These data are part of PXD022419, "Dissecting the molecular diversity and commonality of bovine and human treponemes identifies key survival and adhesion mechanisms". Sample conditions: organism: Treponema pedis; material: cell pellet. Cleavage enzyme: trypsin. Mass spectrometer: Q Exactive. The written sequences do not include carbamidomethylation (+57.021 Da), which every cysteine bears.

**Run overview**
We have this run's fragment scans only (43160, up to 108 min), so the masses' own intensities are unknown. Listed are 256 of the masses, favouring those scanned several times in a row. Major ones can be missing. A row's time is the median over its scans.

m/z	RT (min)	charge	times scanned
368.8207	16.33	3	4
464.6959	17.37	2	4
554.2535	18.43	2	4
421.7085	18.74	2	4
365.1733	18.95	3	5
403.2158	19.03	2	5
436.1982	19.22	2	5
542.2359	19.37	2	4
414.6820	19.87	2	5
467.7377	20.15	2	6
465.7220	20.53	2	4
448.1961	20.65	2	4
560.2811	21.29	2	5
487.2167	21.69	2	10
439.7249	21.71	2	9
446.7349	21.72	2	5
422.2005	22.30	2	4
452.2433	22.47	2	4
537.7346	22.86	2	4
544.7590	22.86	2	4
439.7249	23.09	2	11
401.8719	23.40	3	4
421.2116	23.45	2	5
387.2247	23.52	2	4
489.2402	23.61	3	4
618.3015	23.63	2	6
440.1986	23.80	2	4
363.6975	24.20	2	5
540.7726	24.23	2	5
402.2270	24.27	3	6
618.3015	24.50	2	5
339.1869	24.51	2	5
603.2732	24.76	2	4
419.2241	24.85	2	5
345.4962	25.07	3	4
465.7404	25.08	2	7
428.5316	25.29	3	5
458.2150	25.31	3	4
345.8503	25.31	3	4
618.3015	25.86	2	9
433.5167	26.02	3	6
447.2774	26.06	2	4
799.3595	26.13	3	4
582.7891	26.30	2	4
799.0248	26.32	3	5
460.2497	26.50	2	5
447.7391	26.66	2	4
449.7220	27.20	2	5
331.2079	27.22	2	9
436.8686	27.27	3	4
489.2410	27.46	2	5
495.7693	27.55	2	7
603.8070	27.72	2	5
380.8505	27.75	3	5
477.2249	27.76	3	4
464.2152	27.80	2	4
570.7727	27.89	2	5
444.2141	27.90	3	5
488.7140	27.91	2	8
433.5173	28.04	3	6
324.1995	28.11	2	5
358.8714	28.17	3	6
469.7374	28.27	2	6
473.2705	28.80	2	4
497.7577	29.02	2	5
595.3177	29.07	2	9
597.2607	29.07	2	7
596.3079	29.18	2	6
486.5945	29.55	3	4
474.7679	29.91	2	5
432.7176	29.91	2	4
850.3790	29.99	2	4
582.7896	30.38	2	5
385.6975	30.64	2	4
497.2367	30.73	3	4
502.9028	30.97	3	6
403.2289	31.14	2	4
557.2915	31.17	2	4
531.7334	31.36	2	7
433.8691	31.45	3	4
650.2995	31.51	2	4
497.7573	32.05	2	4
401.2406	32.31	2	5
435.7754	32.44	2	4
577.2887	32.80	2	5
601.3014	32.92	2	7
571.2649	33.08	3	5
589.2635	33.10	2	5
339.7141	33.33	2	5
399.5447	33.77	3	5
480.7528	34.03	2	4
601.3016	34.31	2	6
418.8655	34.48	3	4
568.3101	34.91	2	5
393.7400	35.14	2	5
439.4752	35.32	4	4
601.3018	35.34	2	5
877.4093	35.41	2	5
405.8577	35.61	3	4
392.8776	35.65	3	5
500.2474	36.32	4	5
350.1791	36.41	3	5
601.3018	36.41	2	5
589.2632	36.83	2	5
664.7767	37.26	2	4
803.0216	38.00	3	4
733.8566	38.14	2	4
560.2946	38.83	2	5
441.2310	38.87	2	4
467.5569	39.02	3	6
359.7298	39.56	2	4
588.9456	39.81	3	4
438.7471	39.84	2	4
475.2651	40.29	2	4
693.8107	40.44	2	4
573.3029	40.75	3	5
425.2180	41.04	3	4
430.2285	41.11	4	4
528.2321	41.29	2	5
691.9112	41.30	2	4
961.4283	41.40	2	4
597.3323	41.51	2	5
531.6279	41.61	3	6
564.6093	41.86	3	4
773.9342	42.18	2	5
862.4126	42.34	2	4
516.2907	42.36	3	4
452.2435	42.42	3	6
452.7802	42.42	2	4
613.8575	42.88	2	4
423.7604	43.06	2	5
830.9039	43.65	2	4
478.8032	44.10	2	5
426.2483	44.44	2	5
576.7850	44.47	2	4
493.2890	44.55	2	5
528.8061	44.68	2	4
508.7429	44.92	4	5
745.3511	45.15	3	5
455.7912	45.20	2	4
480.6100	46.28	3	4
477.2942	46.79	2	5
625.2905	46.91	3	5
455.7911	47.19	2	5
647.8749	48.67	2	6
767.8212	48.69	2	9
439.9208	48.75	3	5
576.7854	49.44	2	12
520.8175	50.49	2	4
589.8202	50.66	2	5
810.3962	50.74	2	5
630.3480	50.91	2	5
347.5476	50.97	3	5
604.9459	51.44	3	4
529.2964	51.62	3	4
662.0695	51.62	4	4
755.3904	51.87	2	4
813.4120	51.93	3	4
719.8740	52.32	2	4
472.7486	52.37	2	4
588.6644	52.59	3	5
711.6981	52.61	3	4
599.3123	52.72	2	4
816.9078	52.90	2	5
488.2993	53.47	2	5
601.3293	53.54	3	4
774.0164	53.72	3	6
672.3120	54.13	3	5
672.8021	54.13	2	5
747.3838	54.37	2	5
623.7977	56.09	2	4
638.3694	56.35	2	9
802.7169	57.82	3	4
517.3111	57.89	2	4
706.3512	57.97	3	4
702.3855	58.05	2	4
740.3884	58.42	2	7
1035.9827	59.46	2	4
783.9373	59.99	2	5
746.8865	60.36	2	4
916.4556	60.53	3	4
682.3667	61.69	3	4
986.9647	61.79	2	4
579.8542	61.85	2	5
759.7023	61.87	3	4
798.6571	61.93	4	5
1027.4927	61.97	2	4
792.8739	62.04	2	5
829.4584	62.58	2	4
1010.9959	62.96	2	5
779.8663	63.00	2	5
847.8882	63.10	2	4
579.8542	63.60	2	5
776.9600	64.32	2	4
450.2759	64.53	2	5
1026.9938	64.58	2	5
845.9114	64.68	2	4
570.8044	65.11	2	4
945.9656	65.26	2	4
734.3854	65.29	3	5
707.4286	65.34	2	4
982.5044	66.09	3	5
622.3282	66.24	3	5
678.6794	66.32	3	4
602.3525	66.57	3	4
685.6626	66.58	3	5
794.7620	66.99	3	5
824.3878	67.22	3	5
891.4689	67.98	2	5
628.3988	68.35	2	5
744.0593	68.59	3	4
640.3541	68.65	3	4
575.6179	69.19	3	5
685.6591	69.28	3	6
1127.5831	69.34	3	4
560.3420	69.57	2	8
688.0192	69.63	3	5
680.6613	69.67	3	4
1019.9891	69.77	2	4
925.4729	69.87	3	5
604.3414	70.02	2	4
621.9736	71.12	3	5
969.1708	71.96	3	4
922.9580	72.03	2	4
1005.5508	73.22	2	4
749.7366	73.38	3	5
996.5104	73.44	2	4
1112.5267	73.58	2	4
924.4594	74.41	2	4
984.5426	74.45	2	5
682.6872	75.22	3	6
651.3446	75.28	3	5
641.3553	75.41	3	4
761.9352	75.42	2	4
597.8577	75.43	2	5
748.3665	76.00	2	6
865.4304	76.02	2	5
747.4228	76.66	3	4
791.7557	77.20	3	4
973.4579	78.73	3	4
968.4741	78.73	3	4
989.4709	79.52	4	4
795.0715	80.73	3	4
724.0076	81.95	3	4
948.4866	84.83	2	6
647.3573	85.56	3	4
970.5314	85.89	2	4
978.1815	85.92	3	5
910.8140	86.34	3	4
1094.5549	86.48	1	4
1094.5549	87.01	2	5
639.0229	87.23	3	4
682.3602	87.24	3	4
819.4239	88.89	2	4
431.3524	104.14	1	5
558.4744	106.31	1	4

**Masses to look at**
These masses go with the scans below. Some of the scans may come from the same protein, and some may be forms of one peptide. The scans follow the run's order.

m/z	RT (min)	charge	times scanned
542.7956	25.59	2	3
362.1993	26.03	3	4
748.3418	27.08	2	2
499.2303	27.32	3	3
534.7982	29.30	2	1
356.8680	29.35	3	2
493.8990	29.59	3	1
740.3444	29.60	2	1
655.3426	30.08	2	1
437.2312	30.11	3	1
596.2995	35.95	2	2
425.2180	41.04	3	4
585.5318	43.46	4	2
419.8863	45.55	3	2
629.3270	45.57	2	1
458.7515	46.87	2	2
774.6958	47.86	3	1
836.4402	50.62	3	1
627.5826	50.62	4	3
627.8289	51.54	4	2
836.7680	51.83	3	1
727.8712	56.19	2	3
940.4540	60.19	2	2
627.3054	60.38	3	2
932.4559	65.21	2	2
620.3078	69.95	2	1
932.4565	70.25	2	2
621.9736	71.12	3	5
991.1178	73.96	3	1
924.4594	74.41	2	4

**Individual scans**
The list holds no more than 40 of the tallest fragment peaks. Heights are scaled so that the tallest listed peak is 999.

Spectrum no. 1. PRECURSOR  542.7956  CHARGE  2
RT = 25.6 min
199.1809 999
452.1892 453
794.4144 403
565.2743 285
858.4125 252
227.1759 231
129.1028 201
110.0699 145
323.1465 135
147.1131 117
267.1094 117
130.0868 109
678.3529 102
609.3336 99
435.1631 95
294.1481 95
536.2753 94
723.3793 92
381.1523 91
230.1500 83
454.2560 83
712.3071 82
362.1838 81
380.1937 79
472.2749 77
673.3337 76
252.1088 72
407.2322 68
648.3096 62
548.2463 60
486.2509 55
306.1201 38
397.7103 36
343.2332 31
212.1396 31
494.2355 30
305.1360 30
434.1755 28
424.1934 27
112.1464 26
Interpretation: LIANHEIM(+15.99)K
Match confidence: 99%
From: Glycine reductase complex protein GrdC (grdC, S6A7X5, Treponema pedis)
Peaks accounted for: 110.0699 (immonium H); 129.1028 (y1-H2O); 130.0868 (y1-NH3); 147.1131 (y1); 199.1809 (a2); 227.1759 (b2); 230.1500 (y2-CH4SO); 252.1088 (int(NH)); 267.1094 (int(HE)); 294.1481 (y2); 323.1465 (int(ANH)); 343.2332 (y3-CH4SO); 362.1838 (int(HEI-H2O)); 380.1937 (int(HEI)); 381.1523 (int(NHE)); 407.2322 (y3); 452.1892 (int(ANHE)); 454.2560 (y8-CH4SO++); 472.2749 (y4-CH4SO); 486.2509 (y8++); 494.2355 (int(NHEI)); 536.2753 (y4); 609.3336 (y5-CH4SO); 673.3337 (y5); 678.3529 (b6); 723.3793 (y6-CH4SO); 794.4144 (y7-CH4SO); 858.4125 (y7)

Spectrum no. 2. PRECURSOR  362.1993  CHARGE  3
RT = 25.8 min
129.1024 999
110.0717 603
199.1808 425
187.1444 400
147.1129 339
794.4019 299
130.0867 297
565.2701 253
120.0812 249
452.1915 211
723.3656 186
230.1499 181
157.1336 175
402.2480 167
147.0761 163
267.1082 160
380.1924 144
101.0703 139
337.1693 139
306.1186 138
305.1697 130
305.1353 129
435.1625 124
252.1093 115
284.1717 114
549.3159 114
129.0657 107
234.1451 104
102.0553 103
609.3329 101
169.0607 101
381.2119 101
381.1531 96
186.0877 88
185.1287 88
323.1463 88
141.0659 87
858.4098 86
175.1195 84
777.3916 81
Interpretation: LIANHEIM(+15.99)K
Match confidence: 99%
From: Glycine reductase complex protein GrdC (grdC, S6A7X5, Treponema pedis)
Peaks accounted for: 102.0553 (immonium E); 110.0717 (immonium H); 129.1024 (y1-H2O); 130.0867 (y1-NH3); 147.1129 (y1); 199.1808 (a2); 230.1499 (y2-CH4SO); 305.1697 (y5-CH4SO++); 323.1463 (int(ANH)); 337.1693 (y5++); 380.1924 (int(HEI)); 381.1531 (int(NHE)); 452.1915 (int(ANHE)); 549.3159 (b5); 609.3329 (y5-CH4SO); 858.4098 (y7)

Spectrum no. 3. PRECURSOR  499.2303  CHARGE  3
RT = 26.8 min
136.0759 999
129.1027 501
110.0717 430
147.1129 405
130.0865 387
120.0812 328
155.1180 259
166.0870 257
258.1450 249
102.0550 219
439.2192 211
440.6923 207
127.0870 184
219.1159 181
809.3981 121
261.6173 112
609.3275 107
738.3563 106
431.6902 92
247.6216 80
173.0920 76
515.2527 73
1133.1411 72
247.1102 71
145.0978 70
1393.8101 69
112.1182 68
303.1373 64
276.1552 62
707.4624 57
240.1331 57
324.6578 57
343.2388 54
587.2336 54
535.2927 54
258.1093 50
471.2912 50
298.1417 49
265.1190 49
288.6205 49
Interpretation: M(+15.99)VDSHTAEGLYEK
Match confidence: 99%
From: Glycine reductase complex protein GrdC (grdC, S6A7X5, Treponema pedis)
Peaks accounted for: 102.0550 (immonium E); 110.0717 (immonium H); 129.1027 (y1-H2O); 130.0865 (y1-NH3); 136.0759 (immonium Y); 145.0978 (int(TA-CO)); 147.1129 (y1); 173.0920 (int(TA)); 219.1159 (a2); 247.1102 (b2); 258.1093 (int(AEG)); 258.1450 (y2-H2O); 276.1552 (y2); 298.1417 (b3-CH4SO); 439.2192 (y3); 515.2527 (y9-H2O++); 609.3275 (y5); 738.3563 (y6); 809.3981 (y7)

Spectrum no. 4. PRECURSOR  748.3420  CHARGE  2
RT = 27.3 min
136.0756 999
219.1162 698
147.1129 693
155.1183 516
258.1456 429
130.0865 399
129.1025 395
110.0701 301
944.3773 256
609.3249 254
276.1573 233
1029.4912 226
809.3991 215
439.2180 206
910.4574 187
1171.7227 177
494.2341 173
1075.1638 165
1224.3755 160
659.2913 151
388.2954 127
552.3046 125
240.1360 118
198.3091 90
The same neutral mass as scan 3, in a different charge state and at about the same time. The peaks in common include scan 3's y1, y2, y3, y5 and y7.
Interpretation: M(+15.99)VDSHTAEGLYEK
Match confidence: 99%
From: Glycine reductase complex protein GrdC (grdC, S6A7X5, Treponema pedis)
Peaks accounted for: 110.0701 (immonium H); 129.1025 (y1-H2O); 130.0865 (y1-NH3); 136.0756 (immonium Y); 147.1129 (y1); 219.1162 (a2); 258.1456 (y2-H2O); 276.1573 (y2); 439.2180 (y3); 552.3046 (y4); 609.3249 (y5); 809.3991 (y7); 910.4574 (y8); 944.3773 (b9); 1029.4912 (y9-H2O)

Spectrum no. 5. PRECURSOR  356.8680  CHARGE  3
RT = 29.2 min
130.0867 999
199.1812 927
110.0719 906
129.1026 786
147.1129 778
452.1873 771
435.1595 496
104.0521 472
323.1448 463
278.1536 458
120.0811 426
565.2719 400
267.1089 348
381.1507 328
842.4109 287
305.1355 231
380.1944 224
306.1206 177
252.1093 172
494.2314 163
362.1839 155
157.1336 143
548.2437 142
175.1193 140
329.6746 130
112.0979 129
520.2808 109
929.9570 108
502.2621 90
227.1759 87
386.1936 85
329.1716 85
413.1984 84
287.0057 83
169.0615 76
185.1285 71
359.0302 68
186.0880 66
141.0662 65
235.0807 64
Relative to scan 1, the neutral mass is about 15.99 Da lighter. Recurring here: that scan's b2 and y1. Moved by the same mass: scan 1's y2 to 278.1536, y4 to 520.2808.
Interpretation: LIANHEIMK
Match confidence: 99%
From: Glycine reductase complex protein GrdC (grdC, S6A7X5, Treponema pedis)
Peaks accounted for: 104.0521 (immonium M); 110.0719 (immonium H); 129.1026 (y1-H2O); 130.0867 (y1-NH3); 147.1129 (y1); 157.1336 (int(IA-CO)); 185.1285 (int(IA)); 186.0880 (int(AN)); 199.1812 (a2); 227.1759 (b2); 252.1093 (int(NH)); 267.1089 (int(HE)); 278.1536 (y2); 323.1448 (int(ANH)); 329.1716 (y5++); 362.1839 (int(HEI-H2O)); 380.1944 (int(HEI)); 381.1507 (int(NHE)); 386.1936 (y6++); 413.1984 (y7-NH3++); 452.1873 (int(ANHE)); 520.2808 (y4)

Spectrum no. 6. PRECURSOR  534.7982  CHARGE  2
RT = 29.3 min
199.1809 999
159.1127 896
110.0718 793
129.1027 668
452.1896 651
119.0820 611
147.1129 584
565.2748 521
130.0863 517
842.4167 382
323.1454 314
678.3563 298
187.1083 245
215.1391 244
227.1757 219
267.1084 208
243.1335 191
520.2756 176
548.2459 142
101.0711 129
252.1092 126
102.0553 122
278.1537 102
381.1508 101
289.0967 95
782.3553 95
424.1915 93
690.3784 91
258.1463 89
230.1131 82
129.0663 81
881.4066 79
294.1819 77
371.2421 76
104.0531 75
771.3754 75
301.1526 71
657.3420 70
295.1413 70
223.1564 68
Same neutral mass as scan 5, at another charge and at about the same time. Shared peaks include that scan's b2, y1, y2 and y4.
Interpretation: LIANHEIMK
Match confidence: 99%
From: Glycine reductase complex protein GrdC (grdC, S6A7X5, Treponema pedis)
Peaks accounted for: 102.0553 (immonium E); 104.0531 (immonium M); 110.0718 (immonium H); 129.1027 (y1-H2O); 130.0863 (y1-NH3); 147.1129 (y1); 199.1809 (a2); 215.1391 (int(EI-CO)); 227.1757 (b2); 243.1335 (int(EI)); 252.1092 (int(NH)); 267.1084 (int(HE)); 278.1537 (y2); 323.1454 (int(ANH)); 381.1508 (int(NHE)); 452.1896 (int(ANHE)); 520.2756 (y4); 657.3420 (y5); 678.3563 (b6); 771.3754 (y6); 842.4167 (y7)

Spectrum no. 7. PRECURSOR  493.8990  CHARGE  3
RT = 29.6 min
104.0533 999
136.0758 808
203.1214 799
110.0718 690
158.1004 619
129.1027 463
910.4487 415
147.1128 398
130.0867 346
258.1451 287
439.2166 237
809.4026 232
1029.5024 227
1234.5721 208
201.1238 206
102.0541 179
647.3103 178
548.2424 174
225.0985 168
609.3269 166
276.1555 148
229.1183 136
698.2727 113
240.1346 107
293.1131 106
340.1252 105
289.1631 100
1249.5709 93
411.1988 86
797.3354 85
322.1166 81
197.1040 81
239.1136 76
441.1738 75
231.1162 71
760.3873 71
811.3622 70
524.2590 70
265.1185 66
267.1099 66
Relative to scan 3, this peptide measures about 15.99 Da lighter. Recurring here: scan 3's y1, y2, y3, y5 and y7. Moved by the same mass: scan 3's b2 to 231.1162.
Interpretation: MVDSHTAEGLYEK
Match confidence: 99%
From: Glycine reductase complex protein GrdC (grdC, S6A7X5, Treponema pedis)
Peaks accounted for: 102.0541 (immonium E); 104.0533 (immonium M); 110.0718 (immonium H); 129.1027 (y1-H2O); 130.0867 (y1-NH3); 136.0758 (immonium Y); 147.1128 (y1); 197.1040 (int(SH-CO)); 203.1214 (a2); 225.0985 (int(SH)); 231.1162 (b2); 239.1136 (int(HT)); 258.1451 (y2-H2O); 265.1185 (int(YE-CO)); 276.1555 (y2); 293.1131 (int(YE)); 322.1166 (int(DSH-H2O)); 340.1252 (int(DSH)); 439.2166 (y3); 441.1738 (int(DSHT)); 524.2590 (y9++); 609.3269 (y5); 809.4026 (y7); 910.4487 (y8); 1029.5024 (y9-H2O); 1249.5709 (y11)

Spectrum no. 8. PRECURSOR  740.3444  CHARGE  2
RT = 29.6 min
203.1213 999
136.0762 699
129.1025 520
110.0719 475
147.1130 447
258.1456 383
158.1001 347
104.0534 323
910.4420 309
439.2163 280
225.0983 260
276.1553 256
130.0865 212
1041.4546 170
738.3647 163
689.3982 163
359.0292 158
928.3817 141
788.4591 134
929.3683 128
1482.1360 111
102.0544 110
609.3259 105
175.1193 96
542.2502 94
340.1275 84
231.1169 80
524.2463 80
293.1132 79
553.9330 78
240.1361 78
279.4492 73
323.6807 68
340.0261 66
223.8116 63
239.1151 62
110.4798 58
Same neutral mass as scan 7, at another charge and at about the same time. Shared peaks include scan 7's b2, y1, y2, y3, y5 and y8.
Interpretation: MVDSHTAEGLYEK
Match confidence: 99%
From: Glycine reductase complex protein GrdC (grdC, S6A7X5, Treponema pedis)
Peaks accounted for: 102.0544 (immonium E); 104.0534 (immonium M); 110.0719 (immonium H); 129.1025 (y1-H2O); 130.0865 (y1-NH3); 136.0762 (immonium Y); 147.1130 (y1); 203.1213 (a2); 225.0983 (int(SH)); 231.1169 (b2); 239.1151 (int(HT)); 258.1456 (y2-H2O); 276.1553 (y2); 293.1132 (int(YE)); 340.1275 (int(DSH)); 439.2163 (y3); 609.3259 (y5); 738.3647 (y6); 910.4420 (y8); 928.3817 (b9); 1041.4546 (b10)

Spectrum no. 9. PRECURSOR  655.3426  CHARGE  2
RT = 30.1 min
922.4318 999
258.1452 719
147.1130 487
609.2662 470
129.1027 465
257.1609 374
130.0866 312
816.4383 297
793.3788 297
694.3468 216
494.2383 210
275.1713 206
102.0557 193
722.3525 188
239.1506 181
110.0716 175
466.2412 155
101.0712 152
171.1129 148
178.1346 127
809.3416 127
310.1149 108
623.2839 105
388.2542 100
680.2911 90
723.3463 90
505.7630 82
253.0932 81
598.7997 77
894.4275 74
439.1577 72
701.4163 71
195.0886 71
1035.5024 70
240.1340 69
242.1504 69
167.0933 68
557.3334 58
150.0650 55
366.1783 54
Interpretation: LGEGHDIAEIQK
Match confidence: 99%
From: Glycine reductase complex protein GrdC (grdC, S6A7X5, Treponema pedis)
Peaks accounted for: 101.0712 (immonium Q); 102.0557 (immonium E); 110.0716 (immonium H); 129.1027 (y1-H2O); 130.0866 (y1-NH3); 147.1130 (y1); 167.0933 (int(GH-CO)); 171.1129 (b2); 195.0886 (int(GH)); 242.1504 (int(IQ)); 253.0932 (int(HD)); 257.1609 (y2-H2O); 258.1452 (y2-NH3); 275.1713 (y2); 310.1149 (int(GHD)); 366.1783 (int(HDI)); 388.2542 (y3); 439.1577 (int(EGHD)); 466.2412 (a5); 494.2383 (b5); 505.7630 (y9++); 598.7997 (y11++); 609.2662 (b6); 694.3468 (a7); 701.4163 (y6); 722.3525 (b7); 793.3788 (b8); 816.4383 (y7); 894.4275 (a9); 922.4318 (b9); 1035.5024 (b10)

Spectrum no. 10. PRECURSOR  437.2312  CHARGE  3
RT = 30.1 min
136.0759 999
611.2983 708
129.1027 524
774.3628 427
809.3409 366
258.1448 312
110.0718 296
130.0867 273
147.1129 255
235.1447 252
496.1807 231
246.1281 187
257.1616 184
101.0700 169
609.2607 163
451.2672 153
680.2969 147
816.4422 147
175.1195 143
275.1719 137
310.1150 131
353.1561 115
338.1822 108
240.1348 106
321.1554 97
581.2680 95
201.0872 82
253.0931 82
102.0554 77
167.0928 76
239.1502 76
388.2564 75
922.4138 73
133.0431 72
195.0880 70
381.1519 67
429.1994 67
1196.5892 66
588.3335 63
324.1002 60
Same neutral mass as scan 9, at another charge and at about the same time. Shared peaks include that scan's b6, b9, y1, y2, y3 and y7.
Interpretation: LGEGHDIAEIQK
Match confidence: 99%
From: Glycine reductase complex protein GrdC (grdC, S6A7X5, Treponema pedis)
Peaks accounted for: 101.0700 (immonium Q); 102.0554 (immonium E); 110.0718 (immonium H); 129.1027 (y1-H2O); 130.0867 (y1-NH3); 147.1129 (y1); 257.1616 (y2-H2O); 258.1448 (y2-NH3); 275.1719 (y2); 310.1150 (int(GHD)); 381.1519 (int(GEGH)); 388.2564 (y3); 429.1994 (int(DIAE)); 581.2680 (a6); 588.3335 (y5); 609.2607 (b6); 816.4422 (y7); 922.4138 (b9); 1196.5892 (y11)

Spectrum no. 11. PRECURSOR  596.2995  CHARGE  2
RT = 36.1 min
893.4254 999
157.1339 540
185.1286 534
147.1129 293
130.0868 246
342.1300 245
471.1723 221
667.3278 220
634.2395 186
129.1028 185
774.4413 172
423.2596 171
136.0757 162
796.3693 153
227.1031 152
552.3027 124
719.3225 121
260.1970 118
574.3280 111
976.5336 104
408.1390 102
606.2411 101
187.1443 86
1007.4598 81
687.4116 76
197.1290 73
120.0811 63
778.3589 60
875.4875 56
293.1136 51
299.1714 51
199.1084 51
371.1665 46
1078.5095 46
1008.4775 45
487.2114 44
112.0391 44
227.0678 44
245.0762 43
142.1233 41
Interpretation: LANPEDEYLK
Match confidence: 99%
From: Glycine reductase complex protein GrdC (grdC, S6A7X5, Treponema pedis)
Peaks accounted for: 129.1028 (y1-H2O); 130.0868 (y1-NH3); 136.0757 (immonium Y); 147.1129 (y1); 157.1339 (a2); 185.1286 (b2); 199.1084 (int(PE-CO)); 227.0678 (int(ED-H2O)); 227.1031 (int(PE)); 245.0762 (int(ED)); 260.1970 (y2); 293.1136 (int(EY)); 299.1714 (b3); 342.1300 (int(PED)); 408.1390 (int(DEY)); 423.2596 (y3); 471.1723 (int(PEDE)); 552.3027 (y4); 634.2395 (int(PEDEY)); 667.3278 (y5); 778.3589 (y6-H2O); 796.3693 (y6); 893.4254 (y7); 1007.4598 (y8); 1078.5095 (y9)

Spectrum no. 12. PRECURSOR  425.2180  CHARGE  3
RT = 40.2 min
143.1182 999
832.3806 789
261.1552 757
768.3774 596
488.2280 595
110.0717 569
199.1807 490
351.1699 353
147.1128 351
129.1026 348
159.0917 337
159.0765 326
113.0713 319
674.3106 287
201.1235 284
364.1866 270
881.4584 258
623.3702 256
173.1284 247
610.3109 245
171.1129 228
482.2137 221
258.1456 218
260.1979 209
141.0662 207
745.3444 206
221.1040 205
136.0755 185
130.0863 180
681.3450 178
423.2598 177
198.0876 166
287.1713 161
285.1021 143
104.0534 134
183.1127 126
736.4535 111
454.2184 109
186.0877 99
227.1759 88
Interpretation: ASGILSAWHM(+15.99)GK
Match confidence: 99%
From: Glycine reductase complex protein GrdC (grdC, S6A7X5, Treponema pedis)
Peaks accounted for: 104.0534 (immonium M); 110.0717 (immonium H); 129.1026 (y1-H2O); 130.0863 (y1-NH3); 141.0662 (b2-H2O); 147.1128 (y1); 159.0765 (b2); 159.0917 (immonium W); 198.0876 (b3-H2O); 258.1456 (int(SGI)); 287.1713 (y3-CH4SO); 351.1699 (y3); 482.2137 (int(SAWH)); 488.2280 (y4); 610.3109 (y5-CH4SO); 674.3106 (y5); 681.3450 (y6-CH4SO); 745.3444 (y6); 768.3774 (y7-CH4SO); 832.3806 (y7); 881.4584 (y8-CH4SO)

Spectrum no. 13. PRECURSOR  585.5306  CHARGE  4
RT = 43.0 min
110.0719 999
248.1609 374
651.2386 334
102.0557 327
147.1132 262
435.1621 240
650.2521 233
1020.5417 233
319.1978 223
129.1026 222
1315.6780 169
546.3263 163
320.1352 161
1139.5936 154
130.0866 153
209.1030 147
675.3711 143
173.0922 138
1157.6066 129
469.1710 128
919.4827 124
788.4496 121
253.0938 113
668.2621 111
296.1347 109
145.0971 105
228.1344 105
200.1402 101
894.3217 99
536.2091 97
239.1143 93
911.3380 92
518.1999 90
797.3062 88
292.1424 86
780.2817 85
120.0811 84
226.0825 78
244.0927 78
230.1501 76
Interpretation: QAHDTDENLSAHTMLENLATK
Match confidence: 99%
From: Glycine reductase complex protein GrdC (grdC, S6A7X5, Treponema pedis)
Peaks accounted for: 102.0557 (immonium E); 110.0719 (immonium H); 129.1026 (y1-H2O); 130.0866 (y1-NH3); 145.0971 (int(AT-CO)); 147.1132 (y1); 173.0922 (int(AT)); 200.1402 (int(NL-CO)); 209.1030 (int(AH)); 226.0825 (int(EN-H2O)); 228.1344 (int(NL)); 230.1501 (y2-H2O); 239.1143 (int(HT)); 244.0927 (int(EN)); 248.1609 (y2); 253.0938 (int(HD)); 296.1347 (int(SAH)); 319.1978 (y3); 320.1352 (b3-NH3); 435.1621 (b4-NH3); 469.1710 (int(HDTD)); 536.2091 (b5-NH3); 546.3263 (y5); 650.2521 (b6-H2O); 651.2386 (b6-NH3); 668.2621 (b6); 675.3711 (y6); 780.2817 (b7-NH3); 788.4496 (y7); 797.3062 (b7); 894.3217 (b8-NH3); 911.3380 (b8); 919.4827 (y8); 1020.5417 (y9); 1139.5936 (y10-H2O); 1157.6066 (y10); 1315.6780 (y12)

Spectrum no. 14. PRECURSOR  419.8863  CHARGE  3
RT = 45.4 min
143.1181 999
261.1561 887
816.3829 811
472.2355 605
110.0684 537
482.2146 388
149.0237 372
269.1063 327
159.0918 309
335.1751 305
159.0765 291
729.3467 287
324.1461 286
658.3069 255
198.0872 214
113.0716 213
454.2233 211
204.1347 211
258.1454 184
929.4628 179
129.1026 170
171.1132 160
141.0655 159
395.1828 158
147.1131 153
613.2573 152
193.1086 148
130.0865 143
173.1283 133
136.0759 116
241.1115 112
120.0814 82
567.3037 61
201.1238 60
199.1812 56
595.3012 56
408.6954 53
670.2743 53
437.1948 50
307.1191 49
Relative to scan 12, the neutral mass is about 16.00 Da lighter. Recurring here: that scan's b2 and y1. Shifted by that mass: scan 12's y3 to 335.1751, y4 to 472.2355, y5 to 658.3069, y6 to 729.3467, y7 to 816.3829.
Interpretation: ASGILSAWHMGK
Match confidence: 99%
From: Glycine reductase complex protein GrdC (grdC, S6A7X5, Treponema pedis)
Peaks accounted for: 129.1026 (y1-H2O); 130.0865 (y1-NH3); 141.0655 (b2-H2O); 143.1181 (int(GI-CO)); 147.1131 (y1); 159.0765 (b2); 159.0918 (immonium W); 171.1132 (int(GI)); 173.1283 (int(LS-CO)); 198.0872 (b3-H2O); 201.1238 (int(LS)); 204.1347 (y2); 241.1115 (int(HM-CO)); 258.1454 (int(SGI)); 269.1063 (int(HM)); 324.1461 (int(WH)); 335.1751 (y3); 395.1828 (int(AWH)); 408.6954 (y7++); 454.2233 (y4-H2O); 472.2355 (y4); 482.2146 (int(SAWH)); 658.3069 (y5); 729.3467 (y6); 816.3829 (y7); 929.4628 (y8)

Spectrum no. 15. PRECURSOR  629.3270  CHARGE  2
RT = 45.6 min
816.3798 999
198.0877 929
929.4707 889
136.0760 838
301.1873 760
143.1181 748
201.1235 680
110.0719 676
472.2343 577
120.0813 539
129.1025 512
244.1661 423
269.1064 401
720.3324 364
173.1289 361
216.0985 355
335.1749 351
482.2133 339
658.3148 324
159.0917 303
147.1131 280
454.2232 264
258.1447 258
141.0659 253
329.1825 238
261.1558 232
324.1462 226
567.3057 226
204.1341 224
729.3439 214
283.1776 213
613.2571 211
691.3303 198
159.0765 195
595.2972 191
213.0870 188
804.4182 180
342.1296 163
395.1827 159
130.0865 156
The same neutral mass as scan 14, at another charge and at about the same time. Shared peaks include that scan's y1, y2, y3, y4, y5, y6, y7 and y8.
Interpretation: ASGILSAWHMGK
Match confidence: 99%
From: Glycine reductase complex protein GrdC (grdC, S6A7X5, Treponema pedis)
Peaks accounted for: 110.0719 (immonium H); 129.1025 (y1-H2O); 130.0865 (y1-NH3); 141.0659 (b2-H2O); 147.1131 (y1); 159.0765 (b2); 159.0917 (immonium W); 173.1289 (int(LS-CO)); 198.0877 (b3-H2O); 201.1235 (int(LS)); 204.1341 (y2); 216.0985 (b3); 258.1447 (int(SGI)); 269.1064 (int(HM)); 301.1873 (a4); 324.1462 (int(WH)); 329.1825 (b4); 335.1749 (y3); 395.1827 (int(AWH)); 454.2232 (y4-H2O); 472.2343 (y4); 482.2133 (int(SAWH)); 658.3148 (y5); 729.3439 (y6); 816.3798 (y7); 929.4707 (y8)

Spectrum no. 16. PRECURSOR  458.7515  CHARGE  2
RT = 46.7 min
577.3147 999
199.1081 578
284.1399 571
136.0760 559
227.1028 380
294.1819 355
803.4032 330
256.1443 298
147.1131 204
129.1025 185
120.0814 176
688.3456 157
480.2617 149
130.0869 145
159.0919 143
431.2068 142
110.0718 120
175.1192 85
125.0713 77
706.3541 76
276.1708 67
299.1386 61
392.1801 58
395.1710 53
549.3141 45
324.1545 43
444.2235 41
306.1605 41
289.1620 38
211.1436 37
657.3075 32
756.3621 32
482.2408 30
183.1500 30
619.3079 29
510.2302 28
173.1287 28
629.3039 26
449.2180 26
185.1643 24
Interpretation: IPEPWFK
Match confidence: 99%
From: Glycine reductase complex protein GrdC (grdC, S6A7X5, Treponema pedis)
Peaks accounted for: 120.0814 (immonium F); 129.1025 (y1-H2O); 130.0869 (y1-NH3); 147.1131 (y1); 159.0919 (immonium W); 183.1500 (a2); 199.1081 (int(PE-CO)); 211.1436 (b2); 227.1028 (int(PE)); 256.1443 (int(PW-CO)); 276.1708 (y2-H2O); 284.1399 (int(PW)); 289.1620 (y4++); 294.1819 (y2); 324.1545 (int(PEP)); 431.2068 (int(PWF)); 480.2617 (y3); 577.3147 (y4); 657.3075 (int(PEPWF)); 688.3456 (y5-H2O); 706.3541 (y5); 803.4032 (y6)

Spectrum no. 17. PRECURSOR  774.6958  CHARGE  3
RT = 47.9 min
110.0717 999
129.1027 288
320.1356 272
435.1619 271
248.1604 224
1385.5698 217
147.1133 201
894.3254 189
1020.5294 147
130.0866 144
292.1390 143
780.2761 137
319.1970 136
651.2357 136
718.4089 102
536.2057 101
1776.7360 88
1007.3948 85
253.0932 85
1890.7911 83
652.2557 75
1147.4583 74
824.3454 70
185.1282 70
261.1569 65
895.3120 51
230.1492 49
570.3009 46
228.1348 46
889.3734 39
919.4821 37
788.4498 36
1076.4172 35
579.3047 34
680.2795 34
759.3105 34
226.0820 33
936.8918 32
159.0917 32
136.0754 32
Relative to scan 13, this peptide measures about 17.03 Da lighter. Recurring here: that scan's y1, y2, y3, y7, y8 and y9. Shifted by that mass: scan 13's b6 to 651.2357, b7 to 780.2761, b8 to 894.3254.
Interpretation: (-17.03)-QAHDTDENLSAHTMLENLATK
Match confidence: 99%
From: Glycine reductase complex protein GrdC (grdC, S6A7X5, Treponema pedis)
Peaks accounted for: 110.0717 (immonium H); 129.1027 (y1-H2O); 130.0866 (y1-NH3); 147.1133 (y1); 185.1282 (int(LA)); 228.1348 (int(NL)); 230.1492 (y2-H2O); 248.1604 (y2); 253.0932 (int(HD)); 292.1390 (a3); 319.1970 (y3); 320.1356 (b3); 435.1619 (b4); 536.2057 (b5); 570.3009 (y10-H2O++); 579.3047 (y10++); 651.2357 (b6); 759.3105 (b14-NH3++); 780.2761 (b7); 788.4498 (y7); 824.3454 (b15++); 894.3254 (b8); 919.4821 (y8); 936.8918 (b17-H2O++); 1007.3948 (b9); 1020.5294 (y9); 1076.4172 (b10-H2O); 1147.4583 (b11-H2O); 1385.5698 (b13-H2O); 1776.7360 (b16); 1890.7911 (b17)

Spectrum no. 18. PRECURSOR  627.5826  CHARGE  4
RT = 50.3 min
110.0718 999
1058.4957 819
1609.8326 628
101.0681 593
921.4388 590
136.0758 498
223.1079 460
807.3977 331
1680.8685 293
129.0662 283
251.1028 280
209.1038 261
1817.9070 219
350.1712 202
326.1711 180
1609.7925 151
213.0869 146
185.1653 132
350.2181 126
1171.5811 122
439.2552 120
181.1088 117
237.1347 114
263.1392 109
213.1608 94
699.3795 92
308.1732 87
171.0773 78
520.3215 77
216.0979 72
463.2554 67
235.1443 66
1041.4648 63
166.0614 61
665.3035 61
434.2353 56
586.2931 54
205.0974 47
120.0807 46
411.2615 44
Interpretation: GASYVLVHAPDLLLHNGSTQTGTR
Match confidence: 90%
From: Glycine reductase complex protein GrdC (grdC, S6A7X5, Treponema pedis)
Peaks accounted for: 110.0718 (immonium H); 129.0662 (b2); 136.0758 (immonium Y); 181.1088 (int(HA-CO)); 185.1653 (int(VL-CO)); 209.1038 (int(HA)); 213.0869 (int(PD)); 213.1608 (int(VL)); 216.0979 (b3); 223.1079 (int(SY-CO)); 235.1443 (int(YV-CO)); 237.1347 (int(VH)); 251.1028 (int(SY)); 263.1392 (int(YV)); 308.1732 (int(VHA)); 326.1711 (int(PDL)); 350.1712 (int(SYV)); 350.2181 (int(LVH)); 434.2353 (y4); 439.2552 (int(PDLL)); 463.2554 (int(SYVL)); 586.2931 (y11++); 699.3795 (y13++); 807.3977 (y8); 921.4388 (y9); 1041.4648 (y10-NH3); 1058.4957 (y10); 1171.5811 (y11); 1609.8326 (y15); 1680.8685 (y16); 1817.9070 (y17)

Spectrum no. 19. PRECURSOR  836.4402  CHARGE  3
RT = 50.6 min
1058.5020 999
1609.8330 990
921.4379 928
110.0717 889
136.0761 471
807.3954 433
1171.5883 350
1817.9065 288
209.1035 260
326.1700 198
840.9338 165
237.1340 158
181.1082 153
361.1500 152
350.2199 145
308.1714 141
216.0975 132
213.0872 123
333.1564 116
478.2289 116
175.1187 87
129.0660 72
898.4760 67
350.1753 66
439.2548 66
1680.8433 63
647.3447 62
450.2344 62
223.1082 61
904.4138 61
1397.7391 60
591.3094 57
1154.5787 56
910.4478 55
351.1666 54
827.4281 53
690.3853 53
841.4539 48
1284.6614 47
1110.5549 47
The same neutral mass as scan 18, at another charge and at about the same time. Shared peaks include scan 18's b3, y8, y9, y10, y11, y15, y16 and y17.
Interpretation: GASYVLVHAPDLLLHNGSTQTGTR
Match confidence: 99%
From: Glycine reductase complex protein GrdC (grdC, S6A7X5, Treponema pedis)
Peaks accounted for: 110.0717 (immonium H); 129.0660 (b2); 136.0761 (immonium Y); 175.1187 (y1); 181.1082 (int(HA-CO)); 209.1035 (int(HA)); 213.0872 (int(PD)); 216.0975 (b3); 237.1340 (int(VH)); 308.1714 (int(VHA)); 326.1700 (int(PDL)); 350.2199 (int(LVH)); 361.1500 (b4-H2O); 439.2548 (int(PDLL)); 450.2344 (a5); 478.2289 (b5); 591.3094 (b6); 690.3853 (b7); 807.3954 (y8); 827.4281 (b8); 840.9338 (y16++); 898.4760 (b9); 904.4138 (y9-NH3); 921.4379 (y9); 1058.5020 (y10); 1110.5549 (b11); 1171.5883 (y11); 1284.6614 (y12); 1397.7391 (y13); 1609.8330 (y15); 1680.8433 (y16); 1817.9065 (y17)

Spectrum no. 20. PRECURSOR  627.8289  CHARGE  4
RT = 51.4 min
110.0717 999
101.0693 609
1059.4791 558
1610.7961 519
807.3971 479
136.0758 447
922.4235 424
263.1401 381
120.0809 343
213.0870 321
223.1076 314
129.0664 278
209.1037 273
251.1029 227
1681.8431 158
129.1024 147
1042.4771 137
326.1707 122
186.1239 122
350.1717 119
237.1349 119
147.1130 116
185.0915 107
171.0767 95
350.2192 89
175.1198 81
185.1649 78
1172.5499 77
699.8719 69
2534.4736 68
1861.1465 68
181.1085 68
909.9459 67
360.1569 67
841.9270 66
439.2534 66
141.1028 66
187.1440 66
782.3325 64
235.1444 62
Compared with scan 18, the neutral mass is about 0.99 Da heavier. Recurring here: that scan's b2 and y8. Moved by the same mass, divided by the ion's charge: that scan's y9 to 922.4235, y10 to 1059.4791, y11 to 1172.5499, y13++ to 699.8719, y15 to 1610.7961.
Interpretation: GASYVLVHAPDLLLHN(+0.98)GSTQTGTR
Match confidence: 90%
From: Glycine reductase complex protein GrdC (grdC, S6A7X5, Treponema pedis)
Peaks accounted for: 101.0693 (a2); 110.0717 (immonium H); 129.0664 (b2); 136.0758 (immonium Y); 175.1198 (y1); 181.1085 (int(HA-CO)); 185.0915 (int(PD-CO)); 209.1037 (int(HA)); 213.0870 (int(PD)); 223.1076 (int(SY-CO)); 235.1444 (int(YV-CO)); 237.1349 (int(VH)); 251.1029 (int(SY)); 263.1401 (int(YV)); 326.1707 (int(PDL)); 350.1717 (int(SYV)); 350.2192 (int(LVH)); 439.2534 (int(PDLL)); 699.8719 (y13++); 807.3971 (y8); 909.9459 (y17++); 922.4235 (y9); 1059.4791 (y10); 1172.5499 (y11); 1610.7961 (y15); 1681.8431 (y16)

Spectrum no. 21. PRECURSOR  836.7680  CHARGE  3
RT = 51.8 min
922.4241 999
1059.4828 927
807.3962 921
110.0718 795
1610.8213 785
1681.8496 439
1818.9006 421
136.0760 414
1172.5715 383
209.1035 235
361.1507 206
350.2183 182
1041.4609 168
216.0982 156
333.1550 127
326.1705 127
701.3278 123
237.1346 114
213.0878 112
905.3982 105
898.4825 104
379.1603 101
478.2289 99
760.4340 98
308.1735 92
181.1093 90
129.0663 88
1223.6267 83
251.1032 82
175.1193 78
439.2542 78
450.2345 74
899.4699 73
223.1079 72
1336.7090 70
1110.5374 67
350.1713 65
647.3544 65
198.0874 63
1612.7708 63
The same neutral mass as scan 20, at another charge and at about the same time. Shared peaks include that scan's b2, y1, y8, y9, y10, y11, y15 and y16.
Interpretation: GASYVLVHAPDLLLHN(+0.98)GSTQTGTR
Match confidence: 99%
From: Glycine reductase complex protein GrdC (grdC, S6A7X5, Treponema pedis)
Peaks accounted for: 110.0718 (immonium H); 129.0663 (b2); 136.0760 (immonium Y); 175.1193 (y1); 181.1093 (int(HA-CO)); 198.0874 (b3-H2O); 209.1035 (int(HA)); 213.0878 (int(PD)); 216.0982 (b3); 223.1079 (int(SY-CO)); 237.1346 (int(VH)); 251.1032 (int(SY)); 308.1735 (int(VHA)); 326.1705 (int(PDL)); 350.1713 (int(SYV)); 350.2183 (int(LVH)); 361.1507 (b4-H2O); 379.1603 (b4); 439.2542 (int(PDLL)); 450.2345 (a5); 478.2289 (b5); 807.3962 (y8); 898.4825 (b9); 905.3982 (y9-NH3); 922.4241 (y9); 1041.4609 (y10-H2O); 1059.4828 (y10); 1110.5374 (b11); 1172.5715 (y11); 1223.6267 (b12); 1336.7090 (b13); 1610.8213 (y15); 1681.8496 (y16); 1818.9006 (y17)

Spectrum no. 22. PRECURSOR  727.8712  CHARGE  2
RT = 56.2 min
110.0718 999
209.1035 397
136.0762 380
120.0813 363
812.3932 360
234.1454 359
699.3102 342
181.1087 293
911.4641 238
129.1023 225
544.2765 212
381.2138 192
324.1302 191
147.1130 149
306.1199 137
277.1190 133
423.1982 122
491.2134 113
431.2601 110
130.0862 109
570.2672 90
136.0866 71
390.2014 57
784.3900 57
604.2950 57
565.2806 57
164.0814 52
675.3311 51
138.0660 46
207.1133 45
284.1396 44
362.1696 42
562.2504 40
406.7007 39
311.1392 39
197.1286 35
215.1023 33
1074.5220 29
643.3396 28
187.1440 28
Interpretation: HADVFELVYFSK
Match confidence: 99%
From: Glycine reductase complex protein GrdC (grdC, S6A7X5, Treponema pedis)
Peaks accounted for: 110.0718 (immonium H); 120.0813 (immonium F); 129.1023 (y1-H2O); 130.0862 (y1-NH3); 136.0762 (immonium Y); 147.1130 (y1); 181.1087 (a2); 209.1035 (b2); 215.1023 (int(DV)); 234.1454 (y2); 277.1190 (int(FE)); 306.1199 (b3-H2O); 311.1392 (int(YF)); 324.1302 (b3); 362.1696 (int(DVF)); 381.2138 (y3); 390.2014 (int(FEL)); 406.7007 (b7++); 423.1982 (b4); 491.2134 (int(DVFE)); 544.2765 (y4); 570.2672 (b5); 643.3396 (y5); 699.3102 (b6); 812.3932 (b7); 911.4641 (b8); 1074.5220 (b9)

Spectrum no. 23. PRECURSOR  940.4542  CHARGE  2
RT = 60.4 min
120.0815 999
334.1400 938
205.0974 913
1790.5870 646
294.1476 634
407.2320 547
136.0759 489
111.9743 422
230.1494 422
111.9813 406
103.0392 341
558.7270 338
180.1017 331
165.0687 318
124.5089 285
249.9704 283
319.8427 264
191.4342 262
Interpretation: FGEIM(+15.99)QQAEFYILM(+15.99)K
Match confidence: 90%
From: Glycine reductase complex protein GrdC (grdC, S6A7X5, Treponema pedis)
Peaks accounted for: 120.0815 (immonium F); 136.0759 (immonium Y); 205.0974 (b2); 230.1494 (y2-CH4SO); 294.1476 (y2); 334.1400 (b3); 407.2320 (y3)

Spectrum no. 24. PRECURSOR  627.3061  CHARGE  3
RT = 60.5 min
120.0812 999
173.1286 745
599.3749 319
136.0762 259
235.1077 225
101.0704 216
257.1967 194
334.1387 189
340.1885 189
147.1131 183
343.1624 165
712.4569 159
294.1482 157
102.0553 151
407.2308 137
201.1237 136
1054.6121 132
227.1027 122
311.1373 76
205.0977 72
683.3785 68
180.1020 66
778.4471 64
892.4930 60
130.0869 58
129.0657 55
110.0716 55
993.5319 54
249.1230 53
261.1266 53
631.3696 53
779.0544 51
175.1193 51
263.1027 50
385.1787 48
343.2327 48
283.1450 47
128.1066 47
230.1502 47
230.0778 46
The same neutral mass as scan 23, at another charge and at about the same time. Recurring here: scan 23's b2, b3, y2 and y3.
Interpretation: FGEIM(+15.99)QQAEFYILM(+15.99)K
Match confidence: 90%
From: Glycine reductase complex protein GrdC (grdC, S6A7X5, Treponema pedis)
Peaks accounted for: 101.0704 (immonium Q); 102.0553 (immonium E); 120.0812 (immonium F); 130.0869 (y1-NH3); 136.0762 (immonium Y); 147.1131 (y1); 205.0977 (b2); 230.1502 (y2-CH4SO); 294.1482 (y2); 334.1387 (b3); 343.2327 (y3-CH4SO); 407.2308 (y3); 683.3785 (y5)

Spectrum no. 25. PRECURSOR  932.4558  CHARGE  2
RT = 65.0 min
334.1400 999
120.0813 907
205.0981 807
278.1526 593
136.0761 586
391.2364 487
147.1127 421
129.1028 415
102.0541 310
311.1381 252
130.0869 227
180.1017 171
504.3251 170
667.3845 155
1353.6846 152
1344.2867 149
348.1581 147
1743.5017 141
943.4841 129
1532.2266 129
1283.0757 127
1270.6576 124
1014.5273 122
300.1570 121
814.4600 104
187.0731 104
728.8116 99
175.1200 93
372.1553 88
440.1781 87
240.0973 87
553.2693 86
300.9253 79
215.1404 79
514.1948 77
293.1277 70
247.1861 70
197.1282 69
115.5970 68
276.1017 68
Relative to scan 23, this peptide measures about 16.00 Da lighter. Shared peaks include that scan's b2 and b3. Shifted by that mass: scan 23's y2 to 278.1526, y3 to 391.2364.
Interpretation: FGEIM(+15.99)QQAEFYILMK
Match confidence: 99%
From: Glycine reductase complex protein GrdC (grdC, S6A7X5, Treponema pedis)
Peaks accounted for: 102.0541 (immonium E); 120.0813 (immonium F); 129.1028 (y1-H2O); 130.0869 (y1-NH3); 136.0761 (immonium Y); 147.1127 (y1); 187.0731 (int(GE)); 205.0981 (b2); 276.1017 (int(M(+15.99)Q)); 278.1526 (y2); 300.1570 (int(GEI)); 311.1381 (int(FY)); 334.1400 (b3); 348.1581 (int(AEF)); 391.2364 (y3); 440.1781 (int(EFY)); 504.3251 (y4); 553.2693 (int(EFYI)); 667.3845 (y5); 814.4600 (y6); 943.4841 (y7); 1014.5273 (y8); 1270.6576 (y10); 1353.6846 (y11-CH4SO)

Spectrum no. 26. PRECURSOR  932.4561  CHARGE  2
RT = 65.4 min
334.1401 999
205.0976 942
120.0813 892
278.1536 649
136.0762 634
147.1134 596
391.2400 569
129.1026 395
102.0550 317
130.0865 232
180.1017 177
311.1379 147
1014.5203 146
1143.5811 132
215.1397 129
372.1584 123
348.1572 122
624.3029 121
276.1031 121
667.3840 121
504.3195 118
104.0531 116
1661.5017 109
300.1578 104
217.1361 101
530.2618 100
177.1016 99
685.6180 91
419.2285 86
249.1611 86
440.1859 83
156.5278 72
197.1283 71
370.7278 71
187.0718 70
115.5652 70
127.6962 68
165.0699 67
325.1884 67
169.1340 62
Same precursor as scan 25 and at about the same time. Shared peaks include that scan's b2, b3, y1, y2, y3, y4, y5 and y8.
Interpretation: FGEIM(+15.99)QQAEFYILMK
Match confidence: 99%
From: Glycine reductase complex protein GrdC (grdC, S6A7X5, Treponema pedis)
Peaks accounted for: 102.0550 (immonium E); 104.0531 (immonium M); 120.0813 (immonium F); 129.1026 (y1-H2O); 130.0865 (y1-NH3); 136.0762 (immonium Y); 147.1134 (y1); 177.1016 (a2); 187.0718 (int(GE)); 205.0976 (b2); 276.1031 (int(M(+15.99)Q)); 278.1536 (y2); 300.1578 (int(GEI)); 311.1379 (int(FY)); 334.1401 (b3); 348.1572 (int(AEF)); 391.2400 (y3); 504.3195 (y4); 530.2618 (b5-CH4SO); 667.3840 (y5); 1014.5203 (y8)

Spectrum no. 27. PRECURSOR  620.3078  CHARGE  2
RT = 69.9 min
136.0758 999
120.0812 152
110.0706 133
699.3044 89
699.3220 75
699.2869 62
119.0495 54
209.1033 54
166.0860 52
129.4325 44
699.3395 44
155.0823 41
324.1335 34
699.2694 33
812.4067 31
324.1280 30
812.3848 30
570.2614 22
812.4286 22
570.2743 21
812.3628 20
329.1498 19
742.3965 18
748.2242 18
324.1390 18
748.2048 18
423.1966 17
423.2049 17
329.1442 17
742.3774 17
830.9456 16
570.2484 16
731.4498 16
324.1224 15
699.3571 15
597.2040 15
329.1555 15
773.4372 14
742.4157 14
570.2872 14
Relative to scan 22, this peptide measures about 215.13 Da lighter. Recurring here: scan 22's b2, b3, b4, b5, b6 and b7. Shifted by that mass: scan 22's y3 to 166.0860 (y1 here), y4 to 329.1498 (y2 here).
Interpretation: HADVFELVYF
Match confidence: 99%
From: Glycine reductase complex protein GrdC (grdC, S6A7X5, Treponema pedis)
Peaks accounted for: 110.0706 (immonium H); 120.0812 (immonium F); 136.0758 (immonium Y); 166.0860 (y1); 209.1033 (b2); 324.1280 (b3); 329.1498 (y2); 423.1966 (b4); 570.2614 (b5); 699.3044 (b6); 812.3848 (b7)

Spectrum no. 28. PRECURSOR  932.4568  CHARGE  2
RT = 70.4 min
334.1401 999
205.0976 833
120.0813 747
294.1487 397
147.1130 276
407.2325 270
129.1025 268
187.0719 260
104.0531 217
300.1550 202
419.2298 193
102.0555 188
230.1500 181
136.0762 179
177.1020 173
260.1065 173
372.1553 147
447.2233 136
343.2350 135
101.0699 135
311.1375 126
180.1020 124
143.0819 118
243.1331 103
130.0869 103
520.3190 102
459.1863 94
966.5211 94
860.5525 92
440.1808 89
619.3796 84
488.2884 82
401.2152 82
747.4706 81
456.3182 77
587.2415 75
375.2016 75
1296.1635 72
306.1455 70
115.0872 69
Same precursor as scan 26, but 5 min later. A modification may sit on another residue here, which would move the fragments between the two sites. The peaks in common include scan 26's b2, b3 and y1.
Interpretation: FGEIMQQAEFYILM(+15.99)K
Match confidence: 99%
From: Glycine reductase complex protein GrdC (grdC, S6A7X5, Treponema pedis)
Peaks accounted for: 101.0699 (immonium Q); 102.0555 (immonium E); 104.0531 (immonium M); 120.0813 (immonium F); 129.1025 (y1-H2O); 130.0869 (y1-NH3); 136.0762 (immonium Y); 147.1130 (y1); 177.1020 (a2); 187.0719 (int(GE)); 205.0976 (b2); 230.1500 (y2-CH4SO); 243.1331 (int(EI)); 260.1065 (int(MQ)); 294.1487 (y2); 300.1550 (int(GEI)); 306.1455 (a3); 311.1375 (int(FY)); 334.1401 (b3); 343.2350 (y3-CH4SO); 407.2325 (y3); 419.2298 (a4); 440.1808 (int(EFY)); 447.2233 (b4); 456.3182 (y4-CH4SO); 520.3190 (y4); 619.3796 (y5-CH4SO)

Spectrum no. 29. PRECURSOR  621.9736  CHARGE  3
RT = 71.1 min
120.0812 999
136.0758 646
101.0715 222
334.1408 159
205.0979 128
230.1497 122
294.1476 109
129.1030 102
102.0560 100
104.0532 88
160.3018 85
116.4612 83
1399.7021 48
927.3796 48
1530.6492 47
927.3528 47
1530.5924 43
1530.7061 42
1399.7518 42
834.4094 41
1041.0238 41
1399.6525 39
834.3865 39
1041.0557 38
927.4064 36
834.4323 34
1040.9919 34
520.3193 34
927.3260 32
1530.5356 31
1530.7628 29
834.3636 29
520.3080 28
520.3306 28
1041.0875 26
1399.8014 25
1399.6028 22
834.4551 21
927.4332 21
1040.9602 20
The same neutral mass as scan 28, at another charge. Recurring here: scan 28's b2, b3, y2 and y4.
Interpretation: FGEIMQQAEFYILM(+15.99)K
Match confidence: 90%
From: Glycine reductase complex protein GrdC (grdC, S6A7X5, Treponema pedis)
Peaks accounted for: 101.0715 (immonium Q); 102.0560 (immonium E); 104.0532 (immonium M); 120.0812 (immonium F); 129.1030 (y1-H2O); 136.0758 (immonium Y); 205.0979 (b2); 230.1497 (y2-CH4SO); 294.1476 (y2); 334.1408 (b3); 520.3193 (y4); 834.3865 (b7); 1530.7628 (y12)

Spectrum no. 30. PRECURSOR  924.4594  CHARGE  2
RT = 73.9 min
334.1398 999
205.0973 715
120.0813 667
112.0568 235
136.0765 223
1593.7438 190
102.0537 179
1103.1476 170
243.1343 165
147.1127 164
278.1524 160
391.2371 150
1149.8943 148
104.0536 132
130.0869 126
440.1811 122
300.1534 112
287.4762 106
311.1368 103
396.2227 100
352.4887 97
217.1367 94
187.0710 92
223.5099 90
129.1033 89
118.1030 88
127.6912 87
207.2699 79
Relative to scan 25, this peptide measures about 15.99 Da lighter. The peaks in common include scan 25's b2, b3, y1, y2 and y3.
Interpretation: FGEIMQQAEFYILMK
Match confidence: 90%
From: Glycine reductase complex protein GrdC (grdC, S6A7X5, Treponema pedis)
Peaks accounted for: 102.0537 (immonium E); 104.0536 (immonium M); 120.0813 (immonium F); 129.1033 (y1-H2O); 130.0869 (y1-NH3); 136.0765 (immonium Y); 147.1127 (y1); 187.0710 (int(GE)); 205.0973 (b2); 243.1343 (int(EI)); 278.1524 (y2); 300.1534 (int(GEI)); 311.1368 (int(FY)); 334.1398 (b3); 391.2371 (y3); 440.1811 (int(EFY))

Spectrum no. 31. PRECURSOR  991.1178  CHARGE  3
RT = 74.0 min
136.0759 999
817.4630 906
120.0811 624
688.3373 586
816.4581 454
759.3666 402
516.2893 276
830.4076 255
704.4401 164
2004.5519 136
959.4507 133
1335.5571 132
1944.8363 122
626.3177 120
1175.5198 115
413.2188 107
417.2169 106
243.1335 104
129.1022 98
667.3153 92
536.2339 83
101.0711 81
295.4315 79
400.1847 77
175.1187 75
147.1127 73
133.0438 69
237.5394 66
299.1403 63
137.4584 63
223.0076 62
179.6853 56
Interpretation: LEGINM(+15.99)SEVEYIIECSEEAAGDVNQR
Match confidence: 90%
From: Glycine reductase complex protein GrdC (grdC, S6A7X5, Treponema pedis)
Peaks accounted for: 101.0711 (immonium Q); 133.0438 (immonium C(cam)); 136.0759 (immonium Y); 175.1187 (y1); 243.1335 (b2); 417.2169 (y3); 516.2893 (y4); 536.2339 (y10-NH3++); 688.3373 (y6); 759.3666 (y7); 830.4076 (y8); 959.4507 (y9); 1175.5198 (y11); 1335.5571 (y12)

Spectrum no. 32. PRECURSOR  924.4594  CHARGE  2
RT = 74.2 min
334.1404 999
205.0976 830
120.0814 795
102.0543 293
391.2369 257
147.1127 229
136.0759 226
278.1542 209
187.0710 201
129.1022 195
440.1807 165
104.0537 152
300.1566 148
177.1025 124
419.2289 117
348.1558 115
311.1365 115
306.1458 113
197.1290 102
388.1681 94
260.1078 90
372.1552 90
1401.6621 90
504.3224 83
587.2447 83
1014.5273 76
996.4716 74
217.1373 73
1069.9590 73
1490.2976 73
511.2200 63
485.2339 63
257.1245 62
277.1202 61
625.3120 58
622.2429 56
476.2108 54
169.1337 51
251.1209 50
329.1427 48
Same precursor as scan 30 and at about the same time. Recurring here: scan 30's b2, b3, y1, y2 and y3.
Interpretation: FGEIMQQAEFYILMK
Match confidence: 99%
From: Glycine reductase complex protein GrdC (grdC, S6A7X5, Treponema pedis)
Peaks accounted for: 102.0543 (immonium E); 104.0537 (immonium M); 120.0814 (immonium F); 129.1022 (y1-H2O); 136.0759 (immonium Y); 147.1127 (y1); 177.1025 (a2); 187.0710 (int(GE)); 205.0976 (b2); 257.1245 (int(QQ)); 260.1078 (int(MQ)); 277.1202 (int(EF)); 278.1542 (y2); 300.1566 (int(GEI)); 306.1458 (a3); 334.1404 (b3); 348.1558 (int(AEF)); 388.1681 (int(MQQ)); 391.2369 (y3); 440.1807 (int(EFY)); 504.3224 (y4); 511.2200 (int(AEFY)); 1014.5273 (y8)

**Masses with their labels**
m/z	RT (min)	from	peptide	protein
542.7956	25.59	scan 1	LIANHEIM(+15.99)K	grdC
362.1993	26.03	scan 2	LIANHEIM(+15.99)K	grdC
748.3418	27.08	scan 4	M(+15.99)VDSHTAEGLYEK	grdC
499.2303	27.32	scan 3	M(+15.99)VDSHTAEGLYEK	grdC
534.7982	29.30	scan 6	LIANHEIMK	grdC
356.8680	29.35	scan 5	LIANHEIMK	grdC
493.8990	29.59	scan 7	MVDSHTAEGLYEK	grdC
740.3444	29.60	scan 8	MVDSHTAEGLYEK	grdC
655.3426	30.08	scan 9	LGEGHDIAEIQK	grdC
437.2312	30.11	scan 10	LGEGHDIAEIQK	grdC
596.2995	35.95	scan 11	LANPEDEYLK	grdC
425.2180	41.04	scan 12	ASGILSAWHM(+15.99)GK	grdC
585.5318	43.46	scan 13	QAHDTDENLSAHTMLENLATK	grdC
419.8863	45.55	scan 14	ASGILSAWHMGK	grdC
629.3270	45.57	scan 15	ASGILSAWHMGK	grdC
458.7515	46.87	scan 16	IPEPWFK	grdC
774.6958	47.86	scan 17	(-17.03)-QAHDTDENLSAHTMLENLATK	grdC
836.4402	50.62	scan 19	GASYVLVHAPDLLLHNGSTQTGTR	grdC
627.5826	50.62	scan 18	GASYVLVHAPDLLLHNGSTQTGTR	grdC
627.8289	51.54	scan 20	GASYVLVHAPDLLLHN(+0.98)GSTQTGTR	grdC
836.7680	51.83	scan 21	GASYVLVHAPDLLLHN(+0.98)GSTQTGTR	grdC
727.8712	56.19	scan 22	HADVFELVYFSK	grdC
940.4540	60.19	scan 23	FGEIM(+15.99)QQAEFYILM(+15.99)K	grdC
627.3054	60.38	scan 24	FGEIM(+15.99)QQAEFYILM(+15.99)K	grdC
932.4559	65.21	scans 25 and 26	FGEIM(+15.99)QQAEFYILMK	grdC
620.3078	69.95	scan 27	HADVFELVYF	grdC
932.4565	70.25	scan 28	FGEIMQQAEFYILM(+15.99)K	grdC
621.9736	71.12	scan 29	FGEIMQQAEFYILM(+15.99)K	grdC
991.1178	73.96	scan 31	LEGINM(+15.99)SEVEYIIECSEEAAGDVNQR	grdC
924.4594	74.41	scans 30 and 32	FGEIMQQAEFYILMK	grdC

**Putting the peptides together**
- Scans 1, 2, 3, 4, 5, 6, 7, 8, 9, 10, 11, 12, 13, 14, 15, 16, 17, 18, 19, 20, 21, 22, 23, 24, 25, 26, 27, 28, 29, 30, 31 and 32: 12 peptides of Glycine reductase complex protein GrdC (grdC, S6A7X5, Treponema pedis). These scans cover residues 8-41, 74-80, 91-117, 126-134, 140-164 and 173-231 of its 512 residues.